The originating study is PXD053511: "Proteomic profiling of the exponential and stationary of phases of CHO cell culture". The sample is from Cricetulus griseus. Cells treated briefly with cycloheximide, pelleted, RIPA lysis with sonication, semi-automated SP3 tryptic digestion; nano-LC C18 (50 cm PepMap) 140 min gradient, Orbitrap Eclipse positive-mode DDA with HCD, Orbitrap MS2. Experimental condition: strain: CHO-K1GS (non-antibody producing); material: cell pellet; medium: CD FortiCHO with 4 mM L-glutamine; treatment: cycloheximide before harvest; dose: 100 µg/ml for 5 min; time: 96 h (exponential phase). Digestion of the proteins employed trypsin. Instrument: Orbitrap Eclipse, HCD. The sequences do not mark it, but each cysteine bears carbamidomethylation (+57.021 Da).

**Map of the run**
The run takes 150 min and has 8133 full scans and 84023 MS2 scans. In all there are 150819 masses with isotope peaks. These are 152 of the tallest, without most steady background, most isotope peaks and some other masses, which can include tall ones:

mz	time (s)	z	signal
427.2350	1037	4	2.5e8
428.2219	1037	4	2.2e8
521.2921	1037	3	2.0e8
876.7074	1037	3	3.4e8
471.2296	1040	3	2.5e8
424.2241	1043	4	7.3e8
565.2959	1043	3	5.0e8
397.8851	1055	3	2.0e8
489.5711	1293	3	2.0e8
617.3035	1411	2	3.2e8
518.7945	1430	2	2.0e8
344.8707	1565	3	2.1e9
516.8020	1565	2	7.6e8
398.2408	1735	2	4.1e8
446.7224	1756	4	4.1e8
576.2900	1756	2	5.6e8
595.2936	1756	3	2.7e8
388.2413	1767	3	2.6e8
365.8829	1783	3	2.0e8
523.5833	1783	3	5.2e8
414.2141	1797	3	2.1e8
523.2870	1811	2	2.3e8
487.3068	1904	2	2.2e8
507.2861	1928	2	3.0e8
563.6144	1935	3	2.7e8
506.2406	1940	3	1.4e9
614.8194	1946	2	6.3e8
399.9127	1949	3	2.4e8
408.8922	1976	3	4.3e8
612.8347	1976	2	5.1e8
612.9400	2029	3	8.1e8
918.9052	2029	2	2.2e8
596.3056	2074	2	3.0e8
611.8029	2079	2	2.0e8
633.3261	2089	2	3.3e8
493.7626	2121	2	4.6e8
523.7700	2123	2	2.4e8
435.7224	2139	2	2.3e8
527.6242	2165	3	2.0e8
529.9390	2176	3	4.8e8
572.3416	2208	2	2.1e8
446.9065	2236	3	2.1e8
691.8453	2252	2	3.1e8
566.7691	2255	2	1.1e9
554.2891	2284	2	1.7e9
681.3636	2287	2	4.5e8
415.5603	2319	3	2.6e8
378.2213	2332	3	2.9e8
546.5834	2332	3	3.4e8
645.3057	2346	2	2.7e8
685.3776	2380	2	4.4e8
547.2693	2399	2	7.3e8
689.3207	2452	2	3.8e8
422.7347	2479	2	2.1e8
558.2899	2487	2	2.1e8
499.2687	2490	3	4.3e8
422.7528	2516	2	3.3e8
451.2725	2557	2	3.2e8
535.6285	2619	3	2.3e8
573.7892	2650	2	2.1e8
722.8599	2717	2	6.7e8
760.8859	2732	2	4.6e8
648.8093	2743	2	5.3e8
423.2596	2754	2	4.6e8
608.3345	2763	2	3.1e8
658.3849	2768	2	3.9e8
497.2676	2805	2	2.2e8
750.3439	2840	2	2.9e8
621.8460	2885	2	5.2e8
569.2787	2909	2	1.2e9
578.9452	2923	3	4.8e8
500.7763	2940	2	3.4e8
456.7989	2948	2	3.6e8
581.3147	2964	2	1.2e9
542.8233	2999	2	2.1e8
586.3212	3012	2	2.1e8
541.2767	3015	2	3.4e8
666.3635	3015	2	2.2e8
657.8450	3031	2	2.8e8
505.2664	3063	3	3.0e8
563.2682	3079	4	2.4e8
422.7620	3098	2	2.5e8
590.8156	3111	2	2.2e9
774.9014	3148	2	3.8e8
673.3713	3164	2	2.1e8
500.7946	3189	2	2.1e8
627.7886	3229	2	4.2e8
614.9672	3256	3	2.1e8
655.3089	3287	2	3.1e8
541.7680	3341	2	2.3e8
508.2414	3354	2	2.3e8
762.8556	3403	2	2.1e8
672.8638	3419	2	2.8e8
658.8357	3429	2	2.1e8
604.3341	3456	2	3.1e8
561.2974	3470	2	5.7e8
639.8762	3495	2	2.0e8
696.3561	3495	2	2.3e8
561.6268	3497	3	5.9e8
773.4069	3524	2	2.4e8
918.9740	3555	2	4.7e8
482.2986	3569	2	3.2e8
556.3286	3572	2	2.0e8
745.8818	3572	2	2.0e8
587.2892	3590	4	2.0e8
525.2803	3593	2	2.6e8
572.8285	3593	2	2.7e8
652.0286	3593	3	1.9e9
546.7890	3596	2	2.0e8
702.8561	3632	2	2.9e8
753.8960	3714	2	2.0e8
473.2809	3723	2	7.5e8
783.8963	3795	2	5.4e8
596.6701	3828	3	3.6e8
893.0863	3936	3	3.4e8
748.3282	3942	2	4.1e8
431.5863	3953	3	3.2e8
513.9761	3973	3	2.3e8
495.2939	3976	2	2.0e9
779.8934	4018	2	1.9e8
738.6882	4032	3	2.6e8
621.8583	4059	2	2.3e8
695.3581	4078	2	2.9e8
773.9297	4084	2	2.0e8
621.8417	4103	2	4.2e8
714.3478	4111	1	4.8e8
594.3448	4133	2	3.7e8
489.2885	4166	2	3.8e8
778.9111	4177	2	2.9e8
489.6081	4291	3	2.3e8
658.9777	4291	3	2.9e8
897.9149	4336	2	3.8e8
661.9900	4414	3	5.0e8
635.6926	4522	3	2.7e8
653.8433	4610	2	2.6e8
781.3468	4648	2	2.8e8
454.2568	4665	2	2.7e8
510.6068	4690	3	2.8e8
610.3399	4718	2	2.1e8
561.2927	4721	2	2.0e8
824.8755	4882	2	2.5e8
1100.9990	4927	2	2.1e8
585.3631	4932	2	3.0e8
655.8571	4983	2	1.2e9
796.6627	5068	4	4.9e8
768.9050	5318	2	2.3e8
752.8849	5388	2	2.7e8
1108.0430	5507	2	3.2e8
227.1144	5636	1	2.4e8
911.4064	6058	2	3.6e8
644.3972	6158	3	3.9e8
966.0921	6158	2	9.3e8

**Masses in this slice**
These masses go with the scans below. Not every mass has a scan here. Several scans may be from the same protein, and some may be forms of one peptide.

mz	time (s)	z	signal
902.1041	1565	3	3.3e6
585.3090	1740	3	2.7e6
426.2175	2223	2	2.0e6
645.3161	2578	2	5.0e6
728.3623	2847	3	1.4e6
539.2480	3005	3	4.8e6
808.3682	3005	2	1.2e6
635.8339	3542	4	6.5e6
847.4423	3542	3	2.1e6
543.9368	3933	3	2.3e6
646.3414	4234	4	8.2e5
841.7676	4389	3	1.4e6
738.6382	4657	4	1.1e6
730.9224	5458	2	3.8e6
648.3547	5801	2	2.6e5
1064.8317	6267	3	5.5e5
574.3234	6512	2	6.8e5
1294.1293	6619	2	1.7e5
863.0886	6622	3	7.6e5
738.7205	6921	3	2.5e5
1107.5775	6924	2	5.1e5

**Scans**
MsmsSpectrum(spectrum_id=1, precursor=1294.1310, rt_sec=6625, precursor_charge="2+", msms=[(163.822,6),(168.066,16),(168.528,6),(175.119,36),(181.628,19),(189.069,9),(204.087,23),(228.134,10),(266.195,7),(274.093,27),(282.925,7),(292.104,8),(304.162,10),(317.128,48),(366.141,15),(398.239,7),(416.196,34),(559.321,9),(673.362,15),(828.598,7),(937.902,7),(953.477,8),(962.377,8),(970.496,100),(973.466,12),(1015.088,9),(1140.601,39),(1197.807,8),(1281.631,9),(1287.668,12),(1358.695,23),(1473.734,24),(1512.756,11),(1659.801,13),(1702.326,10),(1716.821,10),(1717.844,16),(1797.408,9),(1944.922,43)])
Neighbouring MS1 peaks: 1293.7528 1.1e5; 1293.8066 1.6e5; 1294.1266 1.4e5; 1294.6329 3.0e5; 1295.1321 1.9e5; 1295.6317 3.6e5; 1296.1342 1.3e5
Ion assignments: 175.119 y1; 304.162 y2; 559.321 y5; 673.362 y6; 970.496 y9; 1140.601 y11; 1287.668 y12; 1358.695 y13; 1473.734 y14; 1659.801 y15; 1716.821 y16; 1944.922 y18; 189.069 b2; 317.128 b3; 416.196 b4; 953.477 y9-NH3; 228.134 int QV
Ranking:
1. GMQVINPMGWDAFGLPAENAAIER 99%

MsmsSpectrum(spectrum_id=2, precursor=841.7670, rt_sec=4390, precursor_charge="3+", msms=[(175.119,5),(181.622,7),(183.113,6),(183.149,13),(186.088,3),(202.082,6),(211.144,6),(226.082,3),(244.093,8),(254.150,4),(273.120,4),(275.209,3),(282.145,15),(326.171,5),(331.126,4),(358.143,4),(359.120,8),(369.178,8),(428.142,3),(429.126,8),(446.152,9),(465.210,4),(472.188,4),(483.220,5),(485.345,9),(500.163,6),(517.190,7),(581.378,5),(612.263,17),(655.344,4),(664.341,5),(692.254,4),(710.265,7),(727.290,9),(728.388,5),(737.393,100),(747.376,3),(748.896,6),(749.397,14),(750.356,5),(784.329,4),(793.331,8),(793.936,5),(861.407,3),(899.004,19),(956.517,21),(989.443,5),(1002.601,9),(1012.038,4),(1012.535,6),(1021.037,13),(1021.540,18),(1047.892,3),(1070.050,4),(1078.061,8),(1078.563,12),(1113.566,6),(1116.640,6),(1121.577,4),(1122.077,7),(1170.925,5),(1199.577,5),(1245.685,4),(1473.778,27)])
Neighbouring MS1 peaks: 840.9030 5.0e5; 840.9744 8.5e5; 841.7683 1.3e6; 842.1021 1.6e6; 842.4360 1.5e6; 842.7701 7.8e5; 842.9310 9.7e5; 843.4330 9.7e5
Ion assignments: 275.209 y2; 485.345 y4; 1002.601 y8; 1116.640 y9; 1245.685 y10; 1473.778 y12; 737.393 y12^2; 793.936 y13^2; 899.004 y15^2; 956.517 y16^2; 1021.037 y17^2; 1078.061 y18^2; 1121.577 y19^2; 282.145 b3; 369.178 b4; 483.220 b5; 612.263 b6; 727.290 b7; 728.388 y12-H2O^2; 1012.038 y17-H2O^2; 1012.535 y17-NH3^2; 465.210 b5-H2O; 710.265 b7-NH3; 183.113 a2; 254.150 a3; 183.149 int LP-CO; 202.082 int SN; 211.144 int LP; 226.082 int NE-H2O; 244.093 int NE; 273.120 int ASN; 326.171 int DLP; 331.126 int SNE; 358.143 int PME; 359.120 int NED; 446.152 int SNED; 472.188 int PMEN; 1021.540 y17^2 isotope; 1078.563 y18^2 isotope; 1122.077 y19^2 isotope
Ranking:
1. (pyro)-QVASNEDLPIPMENPYKEPLKK 98%

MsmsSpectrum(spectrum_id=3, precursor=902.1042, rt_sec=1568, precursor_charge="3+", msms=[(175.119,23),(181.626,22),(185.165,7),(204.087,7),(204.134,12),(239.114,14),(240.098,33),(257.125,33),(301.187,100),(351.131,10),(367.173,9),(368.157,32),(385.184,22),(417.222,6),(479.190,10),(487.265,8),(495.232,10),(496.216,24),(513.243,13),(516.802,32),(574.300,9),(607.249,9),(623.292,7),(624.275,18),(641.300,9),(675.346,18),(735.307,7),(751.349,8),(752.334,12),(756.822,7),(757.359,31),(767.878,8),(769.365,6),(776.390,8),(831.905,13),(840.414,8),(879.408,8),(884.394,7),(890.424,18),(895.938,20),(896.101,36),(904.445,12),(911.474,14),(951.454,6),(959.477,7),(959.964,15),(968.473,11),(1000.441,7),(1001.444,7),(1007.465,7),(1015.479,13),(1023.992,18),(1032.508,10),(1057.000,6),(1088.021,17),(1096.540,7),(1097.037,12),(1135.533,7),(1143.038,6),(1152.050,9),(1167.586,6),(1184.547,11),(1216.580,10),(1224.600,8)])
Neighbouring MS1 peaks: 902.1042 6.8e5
Ion assignments: 204.134 y2; 301.187 y3; 487.265 y4; 574.300 y5; 675.346 y6; 911.474 y8; 1167.586 y10; 776.390 y13^2; 840.414 y14^2; 904.445 y15^2; 968.473 y16^2; 1032.508 y17^2; 1096.540 y18^2; 1224.600 y20^2; 257.125 b2; 385.184 b3; 513.243 b4; 641.300 b5; 769.365 b6; 1015.479 b16^2; 767.878 y13-NH3^2; 831.905 y14-NH3^2; 895.938 y15-NH3^2; 959.477 y16-H2O^2; 959.964 y16-NH3^2; 1023.992 y17-NH3^2; 1088.021 y18-NH3^2; 1152.050 y19-NH3^2; 239.114 b2-H2O; 240.098 b2-NH3; 367.173 b3-H2O; 368.157 b3-NH3; 495.232 b4-H2O; 496.216 b4-NH3; 623.292 b5-H2O; 624.275 b5-NH3; 751.349 b6-H2O; 752.334 b6-NH3; 879.408 b7-H2O; 1007.465 b8-H2O; 1135.533 b9-H2O; 1057.000 b17-H2O^2; 896.101 precursor-H2O^3; 1097.037 y18^2 isotope
Ranking:
1. QQQQQQQQQQQQQQHVTSWPGK 99%

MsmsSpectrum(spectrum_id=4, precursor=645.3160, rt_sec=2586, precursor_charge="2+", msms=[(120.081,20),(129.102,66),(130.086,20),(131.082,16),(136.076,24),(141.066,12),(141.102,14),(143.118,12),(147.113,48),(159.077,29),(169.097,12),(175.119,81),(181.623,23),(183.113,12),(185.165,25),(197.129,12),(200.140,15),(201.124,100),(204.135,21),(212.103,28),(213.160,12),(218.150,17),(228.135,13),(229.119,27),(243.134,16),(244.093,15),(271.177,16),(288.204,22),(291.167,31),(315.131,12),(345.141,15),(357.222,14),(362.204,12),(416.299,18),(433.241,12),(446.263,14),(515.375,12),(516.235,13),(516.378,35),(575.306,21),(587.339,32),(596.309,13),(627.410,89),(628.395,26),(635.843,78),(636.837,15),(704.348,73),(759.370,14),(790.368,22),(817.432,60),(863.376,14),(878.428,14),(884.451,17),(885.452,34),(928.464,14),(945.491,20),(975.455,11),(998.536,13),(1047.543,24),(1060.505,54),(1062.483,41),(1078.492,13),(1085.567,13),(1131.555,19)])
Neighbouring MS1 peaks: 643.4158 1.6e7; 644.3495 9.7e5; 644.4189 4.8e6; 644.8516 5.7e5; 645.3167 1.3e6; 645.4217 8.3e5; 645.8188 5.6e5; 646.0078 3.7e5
Ion assignments: 147.113 y1; 218.150 y2; 446.263 y4; 575.306 y5; 704.348 y6; 817.432 y7; 945.491 y8; 1131.555 y10; 159.077 b2; 345.141 b4; 129.102 y1-H2O; 130.086 y1-NH3; 200.140 y2-H2O; 201.124 y2-NH3; 928.464 y8-NH3; 141.066 b2-H2O; 212.103 b3-H2O; 131.082 a2; 315.131 int ADQ
Ranking:
1. ASADQIEEEVAK 99%

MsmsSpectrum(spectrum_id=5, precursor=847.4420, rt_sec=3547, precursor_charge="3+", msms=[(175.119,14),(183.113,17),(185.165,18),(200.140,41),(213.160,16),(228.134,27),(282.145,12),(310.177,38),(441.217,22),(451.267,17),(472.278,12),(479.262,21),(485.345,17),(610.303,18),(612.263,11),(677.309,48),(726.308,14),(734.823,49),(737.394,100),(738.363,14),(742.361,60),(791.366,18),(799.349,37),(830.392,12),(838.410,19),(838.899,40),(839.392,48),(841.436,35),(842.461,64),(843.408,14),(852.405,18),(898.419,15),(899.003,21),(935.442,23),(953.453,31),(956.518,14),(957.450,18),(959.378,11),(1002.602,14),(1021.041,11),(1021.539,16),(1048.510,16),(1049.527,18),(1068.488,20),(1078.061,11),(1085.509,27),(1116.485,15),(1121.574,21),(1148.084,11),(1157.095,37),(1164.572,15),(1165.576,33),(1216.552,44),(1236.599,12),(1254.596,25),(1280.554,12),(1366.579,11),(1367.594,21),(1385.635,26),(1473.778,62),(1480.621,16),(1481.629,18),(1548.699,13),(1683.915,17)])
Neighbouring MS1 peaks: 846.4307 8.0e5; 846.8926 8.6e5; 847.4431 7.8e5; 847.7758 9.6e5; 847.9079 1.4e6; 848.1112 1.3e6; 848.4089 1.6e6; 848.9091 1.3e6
Relative to scan 2, this peptide measures about 17.02 Da heavier. Recurring here: scan 2's y8, y12, y12^2, y15^2, y16^2, y17^2, y18^2 and y19^2.
Ion assignments: 485.345 y4; 1002.602 y8; 1473.778 y12; 737.394 y12^2; 1683.915 y14; 842.461 y14^2; 899.003 y15^2; 956.518 y16^2; 1021.041 y17^2; 1078.061 y18^2; 1121.574 y19^2; 1157.095 y20^2; 228.134 b2; 1148.084 y20-H2O^2; 282.145 b3-NH3; 612.263 b6-NH3; 726.308 b7-H2O; 839.392 b8-H2O; 1049.527 b10-H2O; 200.140 a2; 841.436 precursor-H2O^3; 1021.539 y17^2 isotope
Ranking:
1. QVASNEDLPIPMENPYKEPLKK 99%

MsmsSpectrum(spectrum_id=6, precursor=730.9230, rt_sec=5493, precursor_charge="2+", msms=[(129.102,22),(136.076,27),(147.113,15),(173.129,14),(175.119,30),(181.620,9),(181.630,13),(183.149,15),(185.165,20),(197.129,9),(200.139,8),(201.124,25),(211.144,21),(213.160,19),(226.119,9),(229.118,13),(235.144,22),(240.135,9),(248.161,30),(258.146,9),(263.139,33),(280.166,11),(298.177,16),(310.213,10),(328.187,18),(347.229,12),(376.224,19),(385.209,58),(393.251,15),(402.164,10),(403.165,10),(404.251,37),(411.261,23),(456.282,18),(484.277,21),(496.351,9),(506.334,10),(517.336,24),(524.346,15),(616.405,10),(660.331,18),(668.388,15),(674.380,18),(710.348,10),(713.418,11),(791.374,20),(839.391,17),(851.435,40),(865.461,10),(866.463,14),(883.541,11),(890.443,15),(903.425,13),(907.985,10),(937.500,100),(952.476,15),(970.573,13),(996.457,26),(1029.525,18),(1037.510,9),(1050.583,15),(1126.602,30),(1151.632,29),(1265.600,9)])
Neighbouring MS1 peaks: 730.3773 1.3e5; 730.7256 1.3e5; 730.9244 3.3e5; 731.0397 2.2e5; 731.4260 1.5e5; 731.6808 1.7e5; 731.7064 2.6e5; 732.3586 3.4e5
Ion assignments: 147.113 y1; 937.500 y9; 1050.583 y10; 1151.632 y11; 674.380 y13^2; 211.144 b2; 310.213 b3; 411.261 b4; 524.346 b5; 129.102 y1-H2O; 393.251 b4-H2O; 506.334 b5-H2O; 183.149 a2; 496.351 a5; 280.166 int PVT-H2O; 298.177 int PVT
Ranking:
1. LPVTLPSITSFTGK 90%

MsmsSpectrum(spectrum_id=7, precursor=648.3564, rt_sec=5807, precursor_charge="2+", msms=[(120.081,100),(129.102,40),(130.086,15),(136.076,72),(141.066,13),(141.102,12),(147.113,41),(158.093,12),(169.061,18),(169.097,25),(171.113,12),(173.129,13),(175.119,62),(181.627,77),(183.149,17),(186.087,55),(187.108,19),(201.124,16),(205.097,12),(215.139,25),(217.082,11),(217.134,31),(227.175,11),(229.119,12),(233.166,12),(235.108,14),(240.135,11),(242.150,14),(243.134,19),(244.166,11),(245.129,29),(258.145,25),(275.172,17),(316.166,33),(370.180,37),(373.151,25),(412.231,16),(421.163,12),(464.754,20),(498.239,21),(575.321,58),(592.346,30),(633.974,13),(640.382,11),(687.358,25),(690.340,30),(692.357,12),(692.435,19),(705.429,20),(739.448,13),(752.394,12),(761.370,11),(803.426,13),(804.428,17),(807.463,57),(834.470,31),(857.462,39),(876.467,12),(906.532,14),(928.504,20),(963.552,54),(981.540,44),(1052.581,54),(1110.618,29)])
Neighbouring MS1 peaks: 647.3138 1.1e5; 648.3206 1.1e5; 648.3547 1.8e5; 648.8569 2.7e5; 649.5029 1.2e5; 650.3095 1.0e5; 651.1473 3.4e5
Ion assignments: 147.113 y1; 692.435 y6; 807.463 y7; 906.532 y8; 963.552 y9; 1110.618 y10; 186.087 b2; 129.102 y1-H2O; 130.086 y1-NH3; 169.061 b2-NH3; 373.151 b4-NH3; 158.093 a2; 120.081 Imm-F
Ranking:
1. ANFGVDFLTALK 99%

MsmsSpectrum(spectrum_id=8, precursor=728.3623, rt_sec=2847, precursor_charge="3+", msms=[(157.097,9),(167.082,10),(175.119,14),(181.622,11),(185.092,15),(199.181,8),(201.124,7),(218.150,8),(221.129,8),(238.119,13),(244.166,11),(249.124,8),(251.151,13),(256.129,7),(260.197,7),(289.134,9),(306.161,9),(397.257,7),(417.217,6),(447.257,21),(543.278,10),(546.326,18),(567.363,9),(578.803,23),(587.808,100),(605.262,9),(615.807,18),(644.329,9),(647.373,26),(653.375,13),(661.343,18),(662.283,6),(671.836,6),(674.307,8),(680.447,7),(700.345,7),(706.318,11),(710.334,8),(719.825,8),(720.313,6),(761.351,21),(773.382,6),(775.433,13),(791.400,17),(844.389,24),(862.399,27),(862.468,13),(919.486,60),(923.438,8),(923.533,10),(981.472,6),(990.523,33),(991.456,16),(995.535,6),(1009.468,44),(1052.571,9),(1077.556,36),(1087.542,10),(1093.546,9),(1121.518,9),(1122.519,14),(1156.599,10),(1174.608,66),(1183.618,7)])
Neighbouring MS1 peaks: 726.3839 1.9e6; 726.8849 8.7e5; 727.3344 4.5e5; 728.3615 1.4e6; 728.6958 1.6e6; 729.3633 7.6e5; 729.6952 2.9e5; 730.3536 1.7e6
Ion assignments: 218.150 y2; 447.257 y5; 546.326 y6; 647.373 y7; 775.433 y8; 862.468 y9; 919.486 y10; 990.523 y11; 1077.556 y12; 1174.608 y13; 587.808 y13^2; 661.343 y14^2; 605.262 b5; 662.283 b6; 761.351 b7; 862.399 b8; 1009.468 b9; 201.124 y2-NH3; 1156.599 y13-H2O; 578.803 y13-H2O^2; 844.389 b8-H2O; 991.456 b9-H2O; 981.472 a9; 157.097 int GV; 167.082 int PS-H2O; 185.092 int PS; 221.129 int TF-CO; 238.119 int PSA-H2O; 249.124 int TF; 256.129 int PSA
Ranking:
1. SMKEEGVTFPSAGSQTVSAAAK 99%

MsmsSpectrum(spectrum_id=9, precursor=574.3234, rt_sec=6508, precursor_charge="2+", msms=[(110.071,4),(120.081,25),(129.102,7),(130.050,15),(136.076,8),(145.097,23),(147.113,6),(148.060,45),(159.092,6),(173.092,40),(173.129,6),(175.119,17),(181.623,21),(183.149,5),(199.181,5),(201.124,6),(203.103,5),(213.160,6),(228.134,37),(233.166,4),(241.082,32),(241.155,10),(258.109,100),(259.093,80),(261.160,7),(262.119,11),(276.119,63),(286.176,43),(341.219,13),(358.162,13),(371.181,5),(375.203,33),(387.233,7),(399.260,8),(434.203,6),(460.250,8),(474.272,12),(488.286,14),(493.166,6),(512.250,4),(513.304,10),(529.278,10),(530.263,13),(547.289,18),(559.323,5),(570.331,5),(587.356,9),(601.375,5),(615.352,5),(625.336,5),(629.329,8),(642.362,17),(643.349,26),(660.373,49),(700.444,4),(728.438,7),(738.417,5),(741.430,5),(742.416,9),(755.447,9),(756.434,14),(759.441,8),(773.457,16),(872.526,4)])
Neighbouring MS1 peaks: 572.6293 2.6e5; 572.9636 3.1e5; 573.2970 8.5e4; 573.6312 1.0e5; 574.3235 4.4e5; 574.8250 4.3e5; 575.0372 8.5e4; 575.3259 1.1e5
Ion assignments: 148.060 y1; 276.119 y2; 173.092 b2; 286.176 b3; 399.260 b4; 513.304 b5; 660.373 b6; 773.457 b7; 872.526 b8; 130.050 y1-H2O; 258.109 y2-H2O; 259.093 y2-NH3; 358.162 y3-NH3; 642.362 b6-H2O; 643.349 b6-NH3; 755.447 b7-H2O; 756.434 b7-NH3; 145.097 a2; 213.160 int LV; 228.134 int IN; 233.166 int FL-CO; 261.160 int FL; 262.119 int NF; 341.219 int LIN; 375.203 int INF; 474.272 int NFLV; 488.286 int LINF; 120.081 Imm-F
Ranking:
1. TALINFLVQE 99%

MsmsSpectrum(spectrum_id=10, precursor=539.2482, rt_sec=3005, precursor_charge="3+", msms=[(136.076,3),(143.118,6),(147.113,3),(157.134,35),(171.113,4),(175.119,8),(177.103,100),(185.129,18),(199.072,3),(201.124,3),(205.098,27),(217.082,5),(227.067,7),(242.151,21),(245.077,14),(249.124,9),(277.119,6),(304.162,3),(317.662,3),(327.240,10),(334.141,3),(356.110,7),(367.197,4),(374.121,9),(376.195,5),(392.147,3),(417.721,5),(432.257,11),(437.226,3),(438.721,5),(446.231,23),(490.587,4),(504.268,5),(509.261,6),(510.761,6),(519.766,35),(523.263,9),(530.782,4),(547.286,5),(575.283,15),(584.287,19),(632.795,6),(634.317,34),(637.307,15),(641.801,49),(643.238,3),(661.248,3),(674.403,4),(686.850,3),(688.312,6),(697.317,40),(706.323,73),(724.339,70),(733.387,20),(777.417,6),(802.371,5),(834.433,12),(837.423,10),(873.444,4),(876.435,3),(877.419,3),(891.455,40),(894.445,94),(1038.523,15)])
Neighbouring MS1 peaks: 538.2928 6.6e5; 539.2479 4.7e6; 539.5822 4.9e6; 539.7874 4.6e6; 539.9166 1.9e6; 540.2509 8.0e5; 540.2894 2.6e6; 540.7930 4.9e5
Ion assignments: 175.119 y1; 304.162 y2; 432.257 y3; 547.286 y4; 634.317 y5; 317.662 y5^2; 733.387 y6; 367.197 y6^2; 834.433 y7; 417.721 y7^2; 891.455 y8; 446.231 y8^2; 1038.523 y9; 519.766 y9^2; 584.287 y10^2; 641.801 y11^2; 706.323 y12^2; 205.098 b2; 334.141 b3; 873.444 y8-H2O; 437.226 y8-H2O^2; 510.761 y9-H2O^2; 575.283 y10-H2O^2; 632.795 y11-H2O^2; 697.317 y12-H2O^2; 177.103 a2; 201.124 int TV; 217.082 int ED-CO; 227.067 int ED-H2O; 245.077 int ED; 249.124 int FE-CO; 277.119 int FE; 356.110 int EDE-H2O; 374.121 int EDE; 392.147 int FED
Ranking:
1. GFEDEFGTVSDKER 99%
Probable co-eluting peptide: ALGLSNFNSR (2+), giving 185.129 b2; 242.151 b3; 376.195 y3; 523.263 y4; 637.307 y5; 724.339 y6; 837.423 y7; 894.445 y8

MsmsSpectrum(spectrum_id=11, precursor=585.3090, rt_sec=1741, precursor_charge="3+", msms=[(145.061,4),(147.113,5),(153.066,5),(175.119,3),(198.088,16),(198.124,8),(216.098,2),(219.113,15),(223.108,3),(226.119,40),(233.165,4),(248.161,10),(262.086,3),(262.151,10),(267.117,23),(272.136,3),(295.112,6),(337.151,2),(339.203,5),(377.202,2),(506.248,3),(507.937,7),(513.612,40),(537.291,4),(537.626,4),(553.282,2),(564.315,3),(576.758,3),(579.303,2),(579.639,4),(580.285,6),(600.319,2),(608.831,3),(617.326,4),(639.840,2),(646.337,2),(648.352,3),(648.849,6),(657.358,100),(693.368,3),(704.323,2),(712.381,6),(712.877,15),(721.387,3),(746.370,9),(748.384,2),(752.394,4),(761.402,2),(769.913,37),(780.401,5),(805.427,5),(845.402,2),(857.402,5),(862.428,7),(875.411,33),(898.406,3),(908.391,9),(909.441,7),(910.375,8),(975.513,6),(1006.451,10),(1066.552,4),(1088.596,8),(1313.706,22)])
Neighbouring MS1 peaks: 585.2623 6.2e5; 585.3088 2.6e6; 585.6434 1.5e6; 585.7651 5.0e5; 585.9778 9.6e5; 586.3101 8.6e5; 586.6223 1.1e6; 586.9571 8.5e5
Ion assignments: 147.113 y1; 248.161 y2; 377.202 y3; 506.248 y4; 748.384 y6; 862.428 y7; 975.513 y8; 1088.596 y9; 608.831 y10^2; 1313.706 y11; 657.358 y11^2; 721.387 y12^2; 769.913 y13^2; 513.612 y13^3; 805.427 y14^2; 537.291 y14^3; 145.061 b2; 216.098 b3; 845.402 y7-NH3; 600.319 y10-NH3^2; 648.352 y11-H2O^2; 648.849 y11-NH3^2; 712.381 y12-H2O^2; 712.877 y12-NH3^2; 198.088 b3-H2O; 761.402 b8-H2O; 579.303 precursor-H2O^3; 198.124 int PQ-CO; 226.119 int PQ; 339.203 int PQL; 564.315 int PQPQL; 537.626 y14^3 isotope; 579.639 precursor-H2O^3 isotope
Ranking:
1. GSAPQPQLLNNKEETK 99%
Probable co-eluting peptide: TCESLGAGGYR (2+), giving 175.119 y1; 262.086 b2; 580.285 y6; 693.368 y7; 780.401 y8; 909.441 y9

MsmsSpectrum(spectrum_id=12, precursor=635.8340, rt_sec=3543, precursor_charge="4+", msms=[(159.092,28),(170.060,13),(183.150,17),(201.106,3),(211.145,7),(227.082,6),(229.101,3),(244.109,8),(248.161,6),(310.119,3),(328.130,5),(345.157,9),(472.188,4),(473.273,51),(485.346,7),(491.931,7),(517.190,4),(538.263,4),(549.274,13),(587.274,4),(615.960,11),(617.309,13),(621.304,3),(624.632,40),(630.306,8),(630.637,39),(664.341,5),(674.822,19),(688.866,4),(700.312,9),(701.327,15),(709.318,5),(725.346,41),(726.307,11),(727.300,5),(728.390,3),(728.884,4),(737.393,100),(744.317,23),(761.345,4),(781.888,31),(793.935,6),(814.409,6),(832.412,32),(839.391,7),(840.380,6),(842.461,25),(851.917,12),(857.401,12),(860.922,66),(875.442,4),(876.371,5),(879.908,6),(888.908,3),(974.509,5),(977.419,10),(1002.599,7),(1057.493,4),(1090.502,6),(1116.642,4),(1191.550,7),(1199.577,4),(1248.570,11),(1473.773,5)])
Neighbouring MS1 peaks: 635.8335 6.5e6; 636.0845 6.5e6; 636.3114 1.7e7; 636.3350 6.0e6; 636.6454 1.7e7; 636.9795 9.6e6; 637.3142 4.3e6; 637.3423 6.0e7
Same neutral mass as scan 5, in a different charge state and at about the same time. Shared peaks include that scan's y4, y8, y12, y12^2 and y14^2.
Ion assignments: 485.346 y4; 1002.599 y8; 1116.642 y9; 688.866 y11^2; 1473.773 y12; 737.393 y12^2; 491.931 y12^3; 793.935 y13^2; 842.461 y14^2; 744.317 b7; 857.401 b8; 728.390 y12-H2O^2; 728.884 y12-NH3^2; 726.307 b7-H2O; 839.391 b8-H2O; 840.380 b8-NH3; 472.188 int PMEN
Ranking:
1. QVASNEDLPIPMENPYKEPLKK 90%
Probable co-eluting peptide: WGTLTDCVVMRDPQTK (3+), giving 244.109 b2; 248.161 y2; 345.157 b3; 473.273 y4; 875.442 y7; 974.509 y8

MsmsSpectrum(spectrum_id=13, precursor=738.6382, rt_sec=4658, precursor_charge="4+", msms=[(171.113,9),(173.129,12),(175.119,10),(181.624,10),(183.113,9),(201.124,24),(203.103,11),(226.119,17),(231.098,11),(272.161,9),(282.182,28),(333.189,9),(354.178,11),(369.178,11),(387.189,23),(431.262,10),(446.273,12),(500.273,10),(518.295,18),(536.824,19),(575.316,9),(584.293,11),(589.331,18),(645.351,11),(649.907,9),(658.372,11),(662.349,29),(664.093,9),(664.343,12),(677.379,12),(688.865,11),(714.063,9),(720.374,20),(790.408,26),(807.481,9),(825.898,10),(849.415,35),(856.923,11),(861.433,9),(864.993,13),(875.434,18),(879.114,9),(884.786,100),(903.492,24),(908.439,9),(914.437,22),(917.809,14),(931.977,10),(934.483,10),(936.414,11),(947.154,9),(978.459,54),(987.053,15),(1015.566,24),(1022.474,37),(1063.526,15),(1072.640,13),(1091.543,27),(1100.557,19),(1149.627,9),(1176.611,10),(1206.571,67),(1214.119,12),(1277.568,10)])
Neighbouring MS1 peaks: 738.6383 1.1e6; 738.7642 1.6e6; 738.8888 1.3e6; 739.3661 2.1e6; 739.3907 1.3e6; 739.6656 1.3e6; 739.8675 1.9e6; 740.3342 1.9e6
Ion assignments: 175.119 y1; 333.189 y3; 446.273 y4; 575.316 y5; 662.349 y6; 790.408 y7; 903.492 y8; 1149.627 y10; 1100.557 y19^2; 1214.119 y21^2; 884.786 y23^3; 917.809 y24^3; 201.124 b2; 1091.543 y19-H2O^2; 183.113 b2-H2O; 282.182 b3-H2O; 1176.611 b11-H2O; 173.129 a2; 354.178 int PQQ
Ranking:
1. ISVPQQVAQDQDKVHEFVLQSELGTR 90%
Probable co-eluting peptide: SAIDLEEMASGLNK (2+), giving 272.161 b3; 387.189 b4; 431.262 y4; 500.273 b5; 518.295 y5; 589.331 y6; 720.374 y7; 849.415 y8; 978.459 y9; 1206.571 y11

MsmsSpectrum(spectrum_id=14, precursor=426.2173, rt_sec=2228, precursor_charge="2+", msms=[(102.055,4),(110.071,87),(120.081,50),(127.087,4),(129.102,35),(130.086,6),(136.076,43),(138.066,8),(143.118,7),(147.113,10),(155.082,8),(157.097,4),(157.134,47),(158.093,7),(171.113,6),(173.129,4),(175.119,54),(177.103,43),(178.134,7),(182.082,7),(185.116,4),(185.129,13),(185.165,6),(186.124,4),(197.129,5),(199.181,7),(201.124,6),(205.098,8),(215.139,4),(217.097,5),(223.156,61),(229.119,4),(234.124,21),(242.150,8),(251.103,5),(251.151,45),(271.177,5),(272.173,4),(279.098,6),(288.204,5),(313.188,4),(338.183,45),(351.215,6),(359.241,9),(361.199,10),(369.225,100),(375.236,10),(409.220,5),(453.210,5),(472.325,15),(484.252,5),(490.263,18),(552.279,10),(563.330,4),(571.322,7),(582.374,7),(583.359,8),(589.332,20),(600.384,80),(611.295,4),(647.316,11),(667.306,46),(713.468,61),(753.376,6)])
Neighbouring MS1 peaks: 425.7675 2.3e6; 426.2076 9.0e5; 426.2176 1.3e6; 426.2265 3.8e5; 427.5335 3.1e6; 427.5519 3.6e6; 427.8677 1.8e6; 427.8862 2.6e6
Ion assignments: 175.119 y1; 338.183 y2; 453.210 y3; 552.279 y4; 667.306 y5; 185.129 b2; 158.093 y1-NH3; 157.134 a2; 136.076 Imm-Y
Ranking:
1. ALDVDYR 99%

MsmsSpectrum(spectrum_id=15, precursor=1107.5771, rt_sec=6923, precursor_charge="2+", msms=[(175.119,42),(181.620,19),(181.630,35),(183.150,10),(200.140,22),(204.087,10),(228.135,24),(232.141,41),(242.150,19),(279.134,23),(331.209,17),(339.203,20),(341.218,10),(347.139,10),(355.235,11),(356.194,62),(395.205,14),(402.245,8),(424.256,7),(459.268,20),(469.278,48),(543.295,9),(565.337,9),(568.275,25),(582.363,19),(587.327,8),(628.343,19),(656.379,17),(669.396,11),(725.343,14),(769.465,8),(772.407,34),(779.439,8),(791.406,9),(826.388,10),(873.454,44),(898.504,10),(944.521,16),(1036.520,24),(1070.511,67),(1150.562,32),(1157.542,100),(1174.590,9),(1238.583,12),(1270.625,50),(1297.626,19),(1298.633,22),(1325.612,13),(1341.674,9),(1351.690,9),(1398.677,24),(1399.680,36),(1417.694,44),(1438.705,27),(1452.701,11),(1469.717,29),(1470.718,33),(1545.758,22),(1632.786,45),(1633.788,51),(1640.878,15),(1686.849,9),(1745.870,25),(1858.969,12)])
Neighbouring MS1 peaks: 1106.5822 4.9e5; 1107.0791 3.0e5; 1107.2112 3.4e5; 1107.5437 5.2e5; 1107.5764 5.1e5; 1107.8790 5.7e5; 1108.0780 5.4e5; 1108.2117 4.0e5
Ion assignments: 175.119 y1; 232.141 y2; 395.205 y3; 725.343 y6; 826.388 y7; 1070.511 y9; 1157.542 y10; 1270.625 y11; 1417.694 y12; 1545.758 y13; 1632.786 y14; 1745.870 y15; 1858.969 y16; 228.135 b2; 356.194 b3; 469.278 b4; 582.363 b5; 669.396 b6; 944.521 b8; 1399.680 y12-H2O; 565.337 b5-NH3; 779.439 b7-H2O; 200.140 a2; 242.150 int IQ; 355.235 int IQL; 1633.788 y14 isotope
Ranking:
1. NIQLLSQFISPFTGCIYGR 99%

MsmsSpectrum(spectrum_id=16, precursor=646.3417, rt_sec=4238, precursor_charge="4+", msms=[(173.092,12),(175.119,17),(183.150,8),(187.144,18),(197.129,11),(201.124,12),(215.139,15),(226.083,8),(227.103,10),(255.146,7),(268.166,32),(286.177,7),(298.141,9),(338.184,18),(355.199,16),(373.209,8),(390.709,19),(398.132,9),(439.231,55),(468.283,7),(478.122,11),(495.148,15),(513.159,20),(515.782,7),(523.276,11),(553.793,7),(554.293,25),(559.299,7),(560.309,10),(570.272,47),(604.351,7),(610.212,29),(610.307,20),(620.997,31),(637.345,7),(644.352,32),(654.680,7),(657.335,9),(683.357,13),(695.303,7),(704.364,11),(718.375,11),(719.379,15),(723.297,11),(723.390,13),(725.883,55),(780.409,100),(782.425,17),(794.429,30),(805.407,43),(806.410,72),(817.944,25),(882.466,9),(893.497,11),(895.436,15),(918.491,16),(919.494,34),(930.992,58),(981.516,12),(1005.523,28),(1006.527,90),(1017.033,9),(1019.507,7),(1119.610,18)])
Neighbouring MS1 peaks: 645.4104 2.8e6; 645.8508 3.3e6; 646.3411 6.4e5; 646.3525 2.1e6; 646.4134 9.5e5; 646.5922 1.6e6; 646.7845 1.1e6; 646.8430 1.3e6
Ion assignments: 175.119 y1; 523.276 y4; 610.307 y5; 723.390 y6; 794.429 y7; 893.497 y8; 515.782 y9^2; 559.299 y10^2; 644.352 y12^2; 725.883 y13^2; 782.425 y14^2; 817.944 y15^2; 882.466 y16^2; 930.992 y17^2; 620.997 y17^3; 981.516 y18^2; 654.680 y18^3; 1017.033 y19^2; 215.139 b2; 286.177 b3; 1019.507 b10; 197.129 b2-H2O; 268.166 b3-H2O; 704.364 b7-H2O; 187.144 a2; 298.141 int PEA; 338.184 int ISH
Ranking:
1. LTAYTATPEAIYGISHVAISPNHR 99%
Probable co-eluting peptide: ATISLSDSDLLR (2+), giving 173.092 b2; 373.209 b4; 718.375 y6; 805.407 y7; 918.491 y8; 1005.523 y9

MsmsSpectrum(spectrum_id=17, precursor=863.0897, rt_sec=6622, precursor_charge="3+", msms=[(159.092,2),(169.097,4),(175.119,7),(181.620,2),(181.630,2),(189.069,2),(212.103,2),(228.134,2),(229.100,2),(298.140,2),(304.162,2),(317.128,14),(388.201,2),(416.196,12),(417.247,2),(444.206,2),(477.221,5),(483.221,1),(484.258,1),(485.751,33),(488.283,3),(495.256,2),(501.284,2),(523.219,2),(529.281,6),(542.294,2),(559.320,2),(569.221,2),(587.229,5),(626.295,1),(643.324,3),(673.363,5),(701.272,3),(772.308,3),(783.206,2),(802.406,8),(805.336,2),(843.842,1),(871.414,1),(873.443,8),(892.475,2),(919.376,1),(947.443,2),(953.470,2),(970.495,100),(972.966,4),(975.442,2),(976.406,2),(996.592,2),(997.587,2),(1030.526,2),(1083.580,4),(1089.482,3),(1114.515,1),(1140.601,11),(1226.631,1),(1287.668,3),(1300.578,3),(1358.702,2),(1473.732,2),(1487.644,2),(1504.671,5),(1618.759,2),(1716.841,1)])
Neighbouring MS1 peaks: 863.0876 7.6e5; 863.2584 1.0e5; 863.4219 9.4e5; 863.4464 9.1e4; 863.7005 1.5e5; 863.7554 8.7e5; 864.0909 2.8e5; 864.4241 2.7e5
The same neutral mass as scan 1, at another charge and at about the same time. Recurring here: that scan's y5, y6, y9, y11, y12, y13, y14 and y16.
Ion assignments: 175.119 y1; 304.162 y2; 417.247 y3; 488.283 y4; 559.320 y5; 673.363 y6; 802.406 y7; 873.443 y8; 970.495 y9; 485.751 y9^2; 1083.580 y10; 542.294 y10^2; 1140.601 y11; 1287.668 y12; 1358.702 y13; 1473.732 y14; 1716.841 y16; 972.966 y18^2; 189.069 b2; 317.128 b3; 416.196 b4; 529.281 b5; 643.324 b6; 871.414 b8; 1114.515 b10; 1300.578 b12; 1504.671 b14; 953.470 y9-NH3; 626.295 b6-NH3; 1487.644 b14-NH3; 388.201 a4; 501.284 a5; 169.097 int PA; 212.103 int NP; 228.134 int QV; 229.100 int PM; 298.140 int PAE; 483.221 int PAENA; 587.229 int PMGWD; 159.092 Imm-W
Ranking:
1. GMQVINPMGWDAFGLPAENAAIER 99%

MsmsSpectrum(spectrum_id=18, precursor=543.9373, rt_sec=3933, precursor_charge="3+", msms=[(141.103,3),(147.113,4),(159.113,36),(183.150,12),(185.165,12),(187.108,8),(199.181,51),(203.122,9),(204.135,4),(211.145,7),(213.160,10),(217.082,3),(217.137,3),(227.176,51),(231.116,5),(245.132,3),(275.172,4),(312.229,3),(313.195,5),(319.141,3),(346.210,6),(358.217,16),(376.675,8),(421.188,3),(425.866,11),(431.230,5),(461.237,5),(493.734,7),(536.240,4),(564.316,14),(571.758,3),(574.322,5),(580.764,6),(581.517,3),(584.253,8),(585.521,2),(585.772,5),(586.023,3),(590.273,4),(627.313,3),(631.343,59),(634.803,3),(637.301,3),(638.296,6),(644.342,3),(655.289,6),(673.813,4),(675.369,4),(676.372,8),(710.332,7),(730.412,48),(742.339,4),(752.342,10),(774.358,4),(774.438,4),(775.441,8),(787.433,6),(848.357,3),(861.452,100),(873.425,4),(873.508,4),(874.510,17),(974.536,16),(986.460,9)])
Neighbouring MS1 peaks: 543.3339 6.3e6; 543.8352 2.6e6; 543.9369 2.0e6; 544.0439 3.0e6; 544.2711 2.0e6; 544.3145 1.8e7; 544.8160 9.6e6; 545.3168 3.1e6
Ion assignments: 147.113 y1; 627.313 y5; 742.339 y6; 986.460 y8; 493.734 y8^2; 710.332 y12^2; 211.145 b2; 358.217 b3; 644.342 b6; 183.150 a2
Ranking:
1. PLFTANPFDHDVEK 90%
Probable co-eluting peptide: VIVVGDLSVGK (2+), giving 204.135 y2; 213.160 b2; 312.229 b3; 675.369 y7; 774.438 y8; 873.508 y9

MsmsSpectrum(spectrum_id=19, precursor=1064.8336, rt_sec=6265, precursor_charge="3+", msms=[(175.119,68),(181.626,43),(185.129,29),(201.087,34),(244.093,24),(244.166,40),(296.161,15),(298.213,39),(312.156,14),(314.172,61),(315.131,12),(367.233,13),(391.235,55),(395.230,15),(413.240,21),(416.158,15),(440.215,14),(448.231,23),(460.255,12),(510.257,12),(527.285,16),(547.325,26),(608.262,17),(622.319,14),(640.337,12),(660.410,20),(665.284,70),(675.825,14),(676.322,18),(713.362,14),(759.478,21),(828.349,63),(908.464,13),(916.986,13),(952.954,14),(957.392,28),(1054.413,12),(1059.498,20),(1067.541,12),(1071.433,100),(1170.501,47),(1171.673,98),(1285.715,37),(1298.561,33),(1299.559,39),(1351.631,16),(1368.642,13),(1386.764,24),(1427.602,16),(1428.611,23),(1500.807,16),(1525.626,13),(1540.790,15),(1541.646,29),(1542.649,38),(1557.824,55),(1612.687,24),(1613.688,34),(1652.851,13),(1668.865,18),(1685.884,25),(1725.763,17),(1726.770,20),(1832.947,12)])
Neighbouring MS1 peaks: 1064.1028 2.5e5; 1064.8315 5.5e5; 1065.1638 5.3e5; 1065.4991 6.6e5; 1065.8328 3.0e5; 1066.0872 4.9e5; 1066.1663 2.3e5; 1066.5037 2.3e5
Ion assignments: 175.119 y1; 448.231 y3; 608.262 y4; 665.284 y5; 828.349 y6; 957.392 y7; 1071.433 y8; 1170.501 y9; 1298.561 y10; 1427.602 y11; 1541.646 y12; 1612.687 y13; 1725.763 y14; 201.087 b2; 314.172 b3; 413.240 b4; 527.285 b5; 713.362 b6; 1368.642 b12; 1054.413 y8-NH3; 296.161 b3-H2O; 395.230 b4-H2O; 510.257 b5-NH3; 185.129 int AL; 244.093 int DQ; 312.156 int DPV; 315.131 int ANE; 416.158 int NWD; 440.215 int PVDQ; 1299.559 y10 isotope; 1428.611 y11 isotope; 1542.649 y12 isotope; 1613.688 y13 isotope; 1726.770 y14 isotope
Ranking:
1. EALVNWDPVDQTVLANEQVNEYGCSWR 99%

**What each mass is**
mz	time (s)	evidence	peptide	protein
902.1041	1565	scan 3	QQQQQQQQQQQQQQHVTSWPGK	Vezf1
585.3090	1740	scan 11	GSAPQPQLLNNKEETK	Lars2
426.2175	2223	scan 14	ALDVDYR	Crnkl1
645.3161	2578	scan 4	ASADQIEEEVAK	Hars1
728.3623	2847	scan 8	SMKEEGVTFPSAGSQTVSAAAK	Stam2
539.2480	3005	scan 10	GFEDEFGTVSDKER	Crnkl1
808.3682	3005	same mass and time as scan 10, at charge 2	GFEDEFGTVSDKER	Crnkl1
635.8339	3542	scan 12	QVASNEDLPIPMENPYKEPLKK	Mrps18c
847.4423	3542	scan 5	QVASNEDLPIPMENPYKEPLKK	Mrps18c
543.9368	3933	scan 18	PLFTANPFDHDVEK	Stam2
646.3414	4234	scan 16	LTAYTATPEAIYGISHVAISPNHR	Lars2
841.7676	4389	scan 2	(pyro)-QVASNEDLPIPMENPYKEPLKK	Mrps18c
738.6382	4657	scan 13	ISVPQQVAQDQDKVHEFVLQSELGTR	Lars2
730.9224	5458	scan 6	LPVTLPSITSFTGK	Lars2
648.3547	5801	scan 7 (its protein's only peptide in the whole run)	ANFGVDFLTALK	Tbce (rests on one peptide)
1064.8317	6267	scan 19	EALVNWDPVDQTVLANEQVNEYGCSWR	Lars2
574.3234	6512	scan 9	TALINFLVQE	Lars2
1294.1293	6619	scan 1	GMQVINPMGWDAFGLPAENAAIER	Lars2
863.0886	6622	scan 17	GMQVINPMGWDAFGLPAENAAIER	Lars2
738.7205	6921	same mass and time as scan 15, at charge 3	NIQLLSQFISPFTGCIYGR	Mrps18c
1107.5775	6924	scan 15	NIQLLSQFISPFTGCIYGR	Mrps18c

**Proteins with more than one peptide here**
- Scans 1, 6, 9, 11, 13, 16, 17 and 19: 7 peptides of leucine--tRNA ligase (Lars2, G3HWS5). These scans cover residues 119-142, 202-228, 296-319, 477-490, 709-724, 853-878 and 894-903 of its 903 residues.
- Scans 2, 5, 12 and 15: 2 peptides of Small ribosomal subunit protein bS18m (Mrps18c, A0A061INU4). These scans cover residues 42-63 and 75-93 of its 141 residues.
- Scans 8 and 18: 2 peptides of Signal transducing adapter molecule 2 isoform X1 (Stam2, A0A9J7JU78). These scans cover residues 2-15 and 135-156 of its 523 residues.
- Scans 10 and 14: 2 peptides of Crooked neck-like protein 1 (Crnkl1, G3GVV2). These scans cover residues 107-113 and 599-612 of its 690 residues.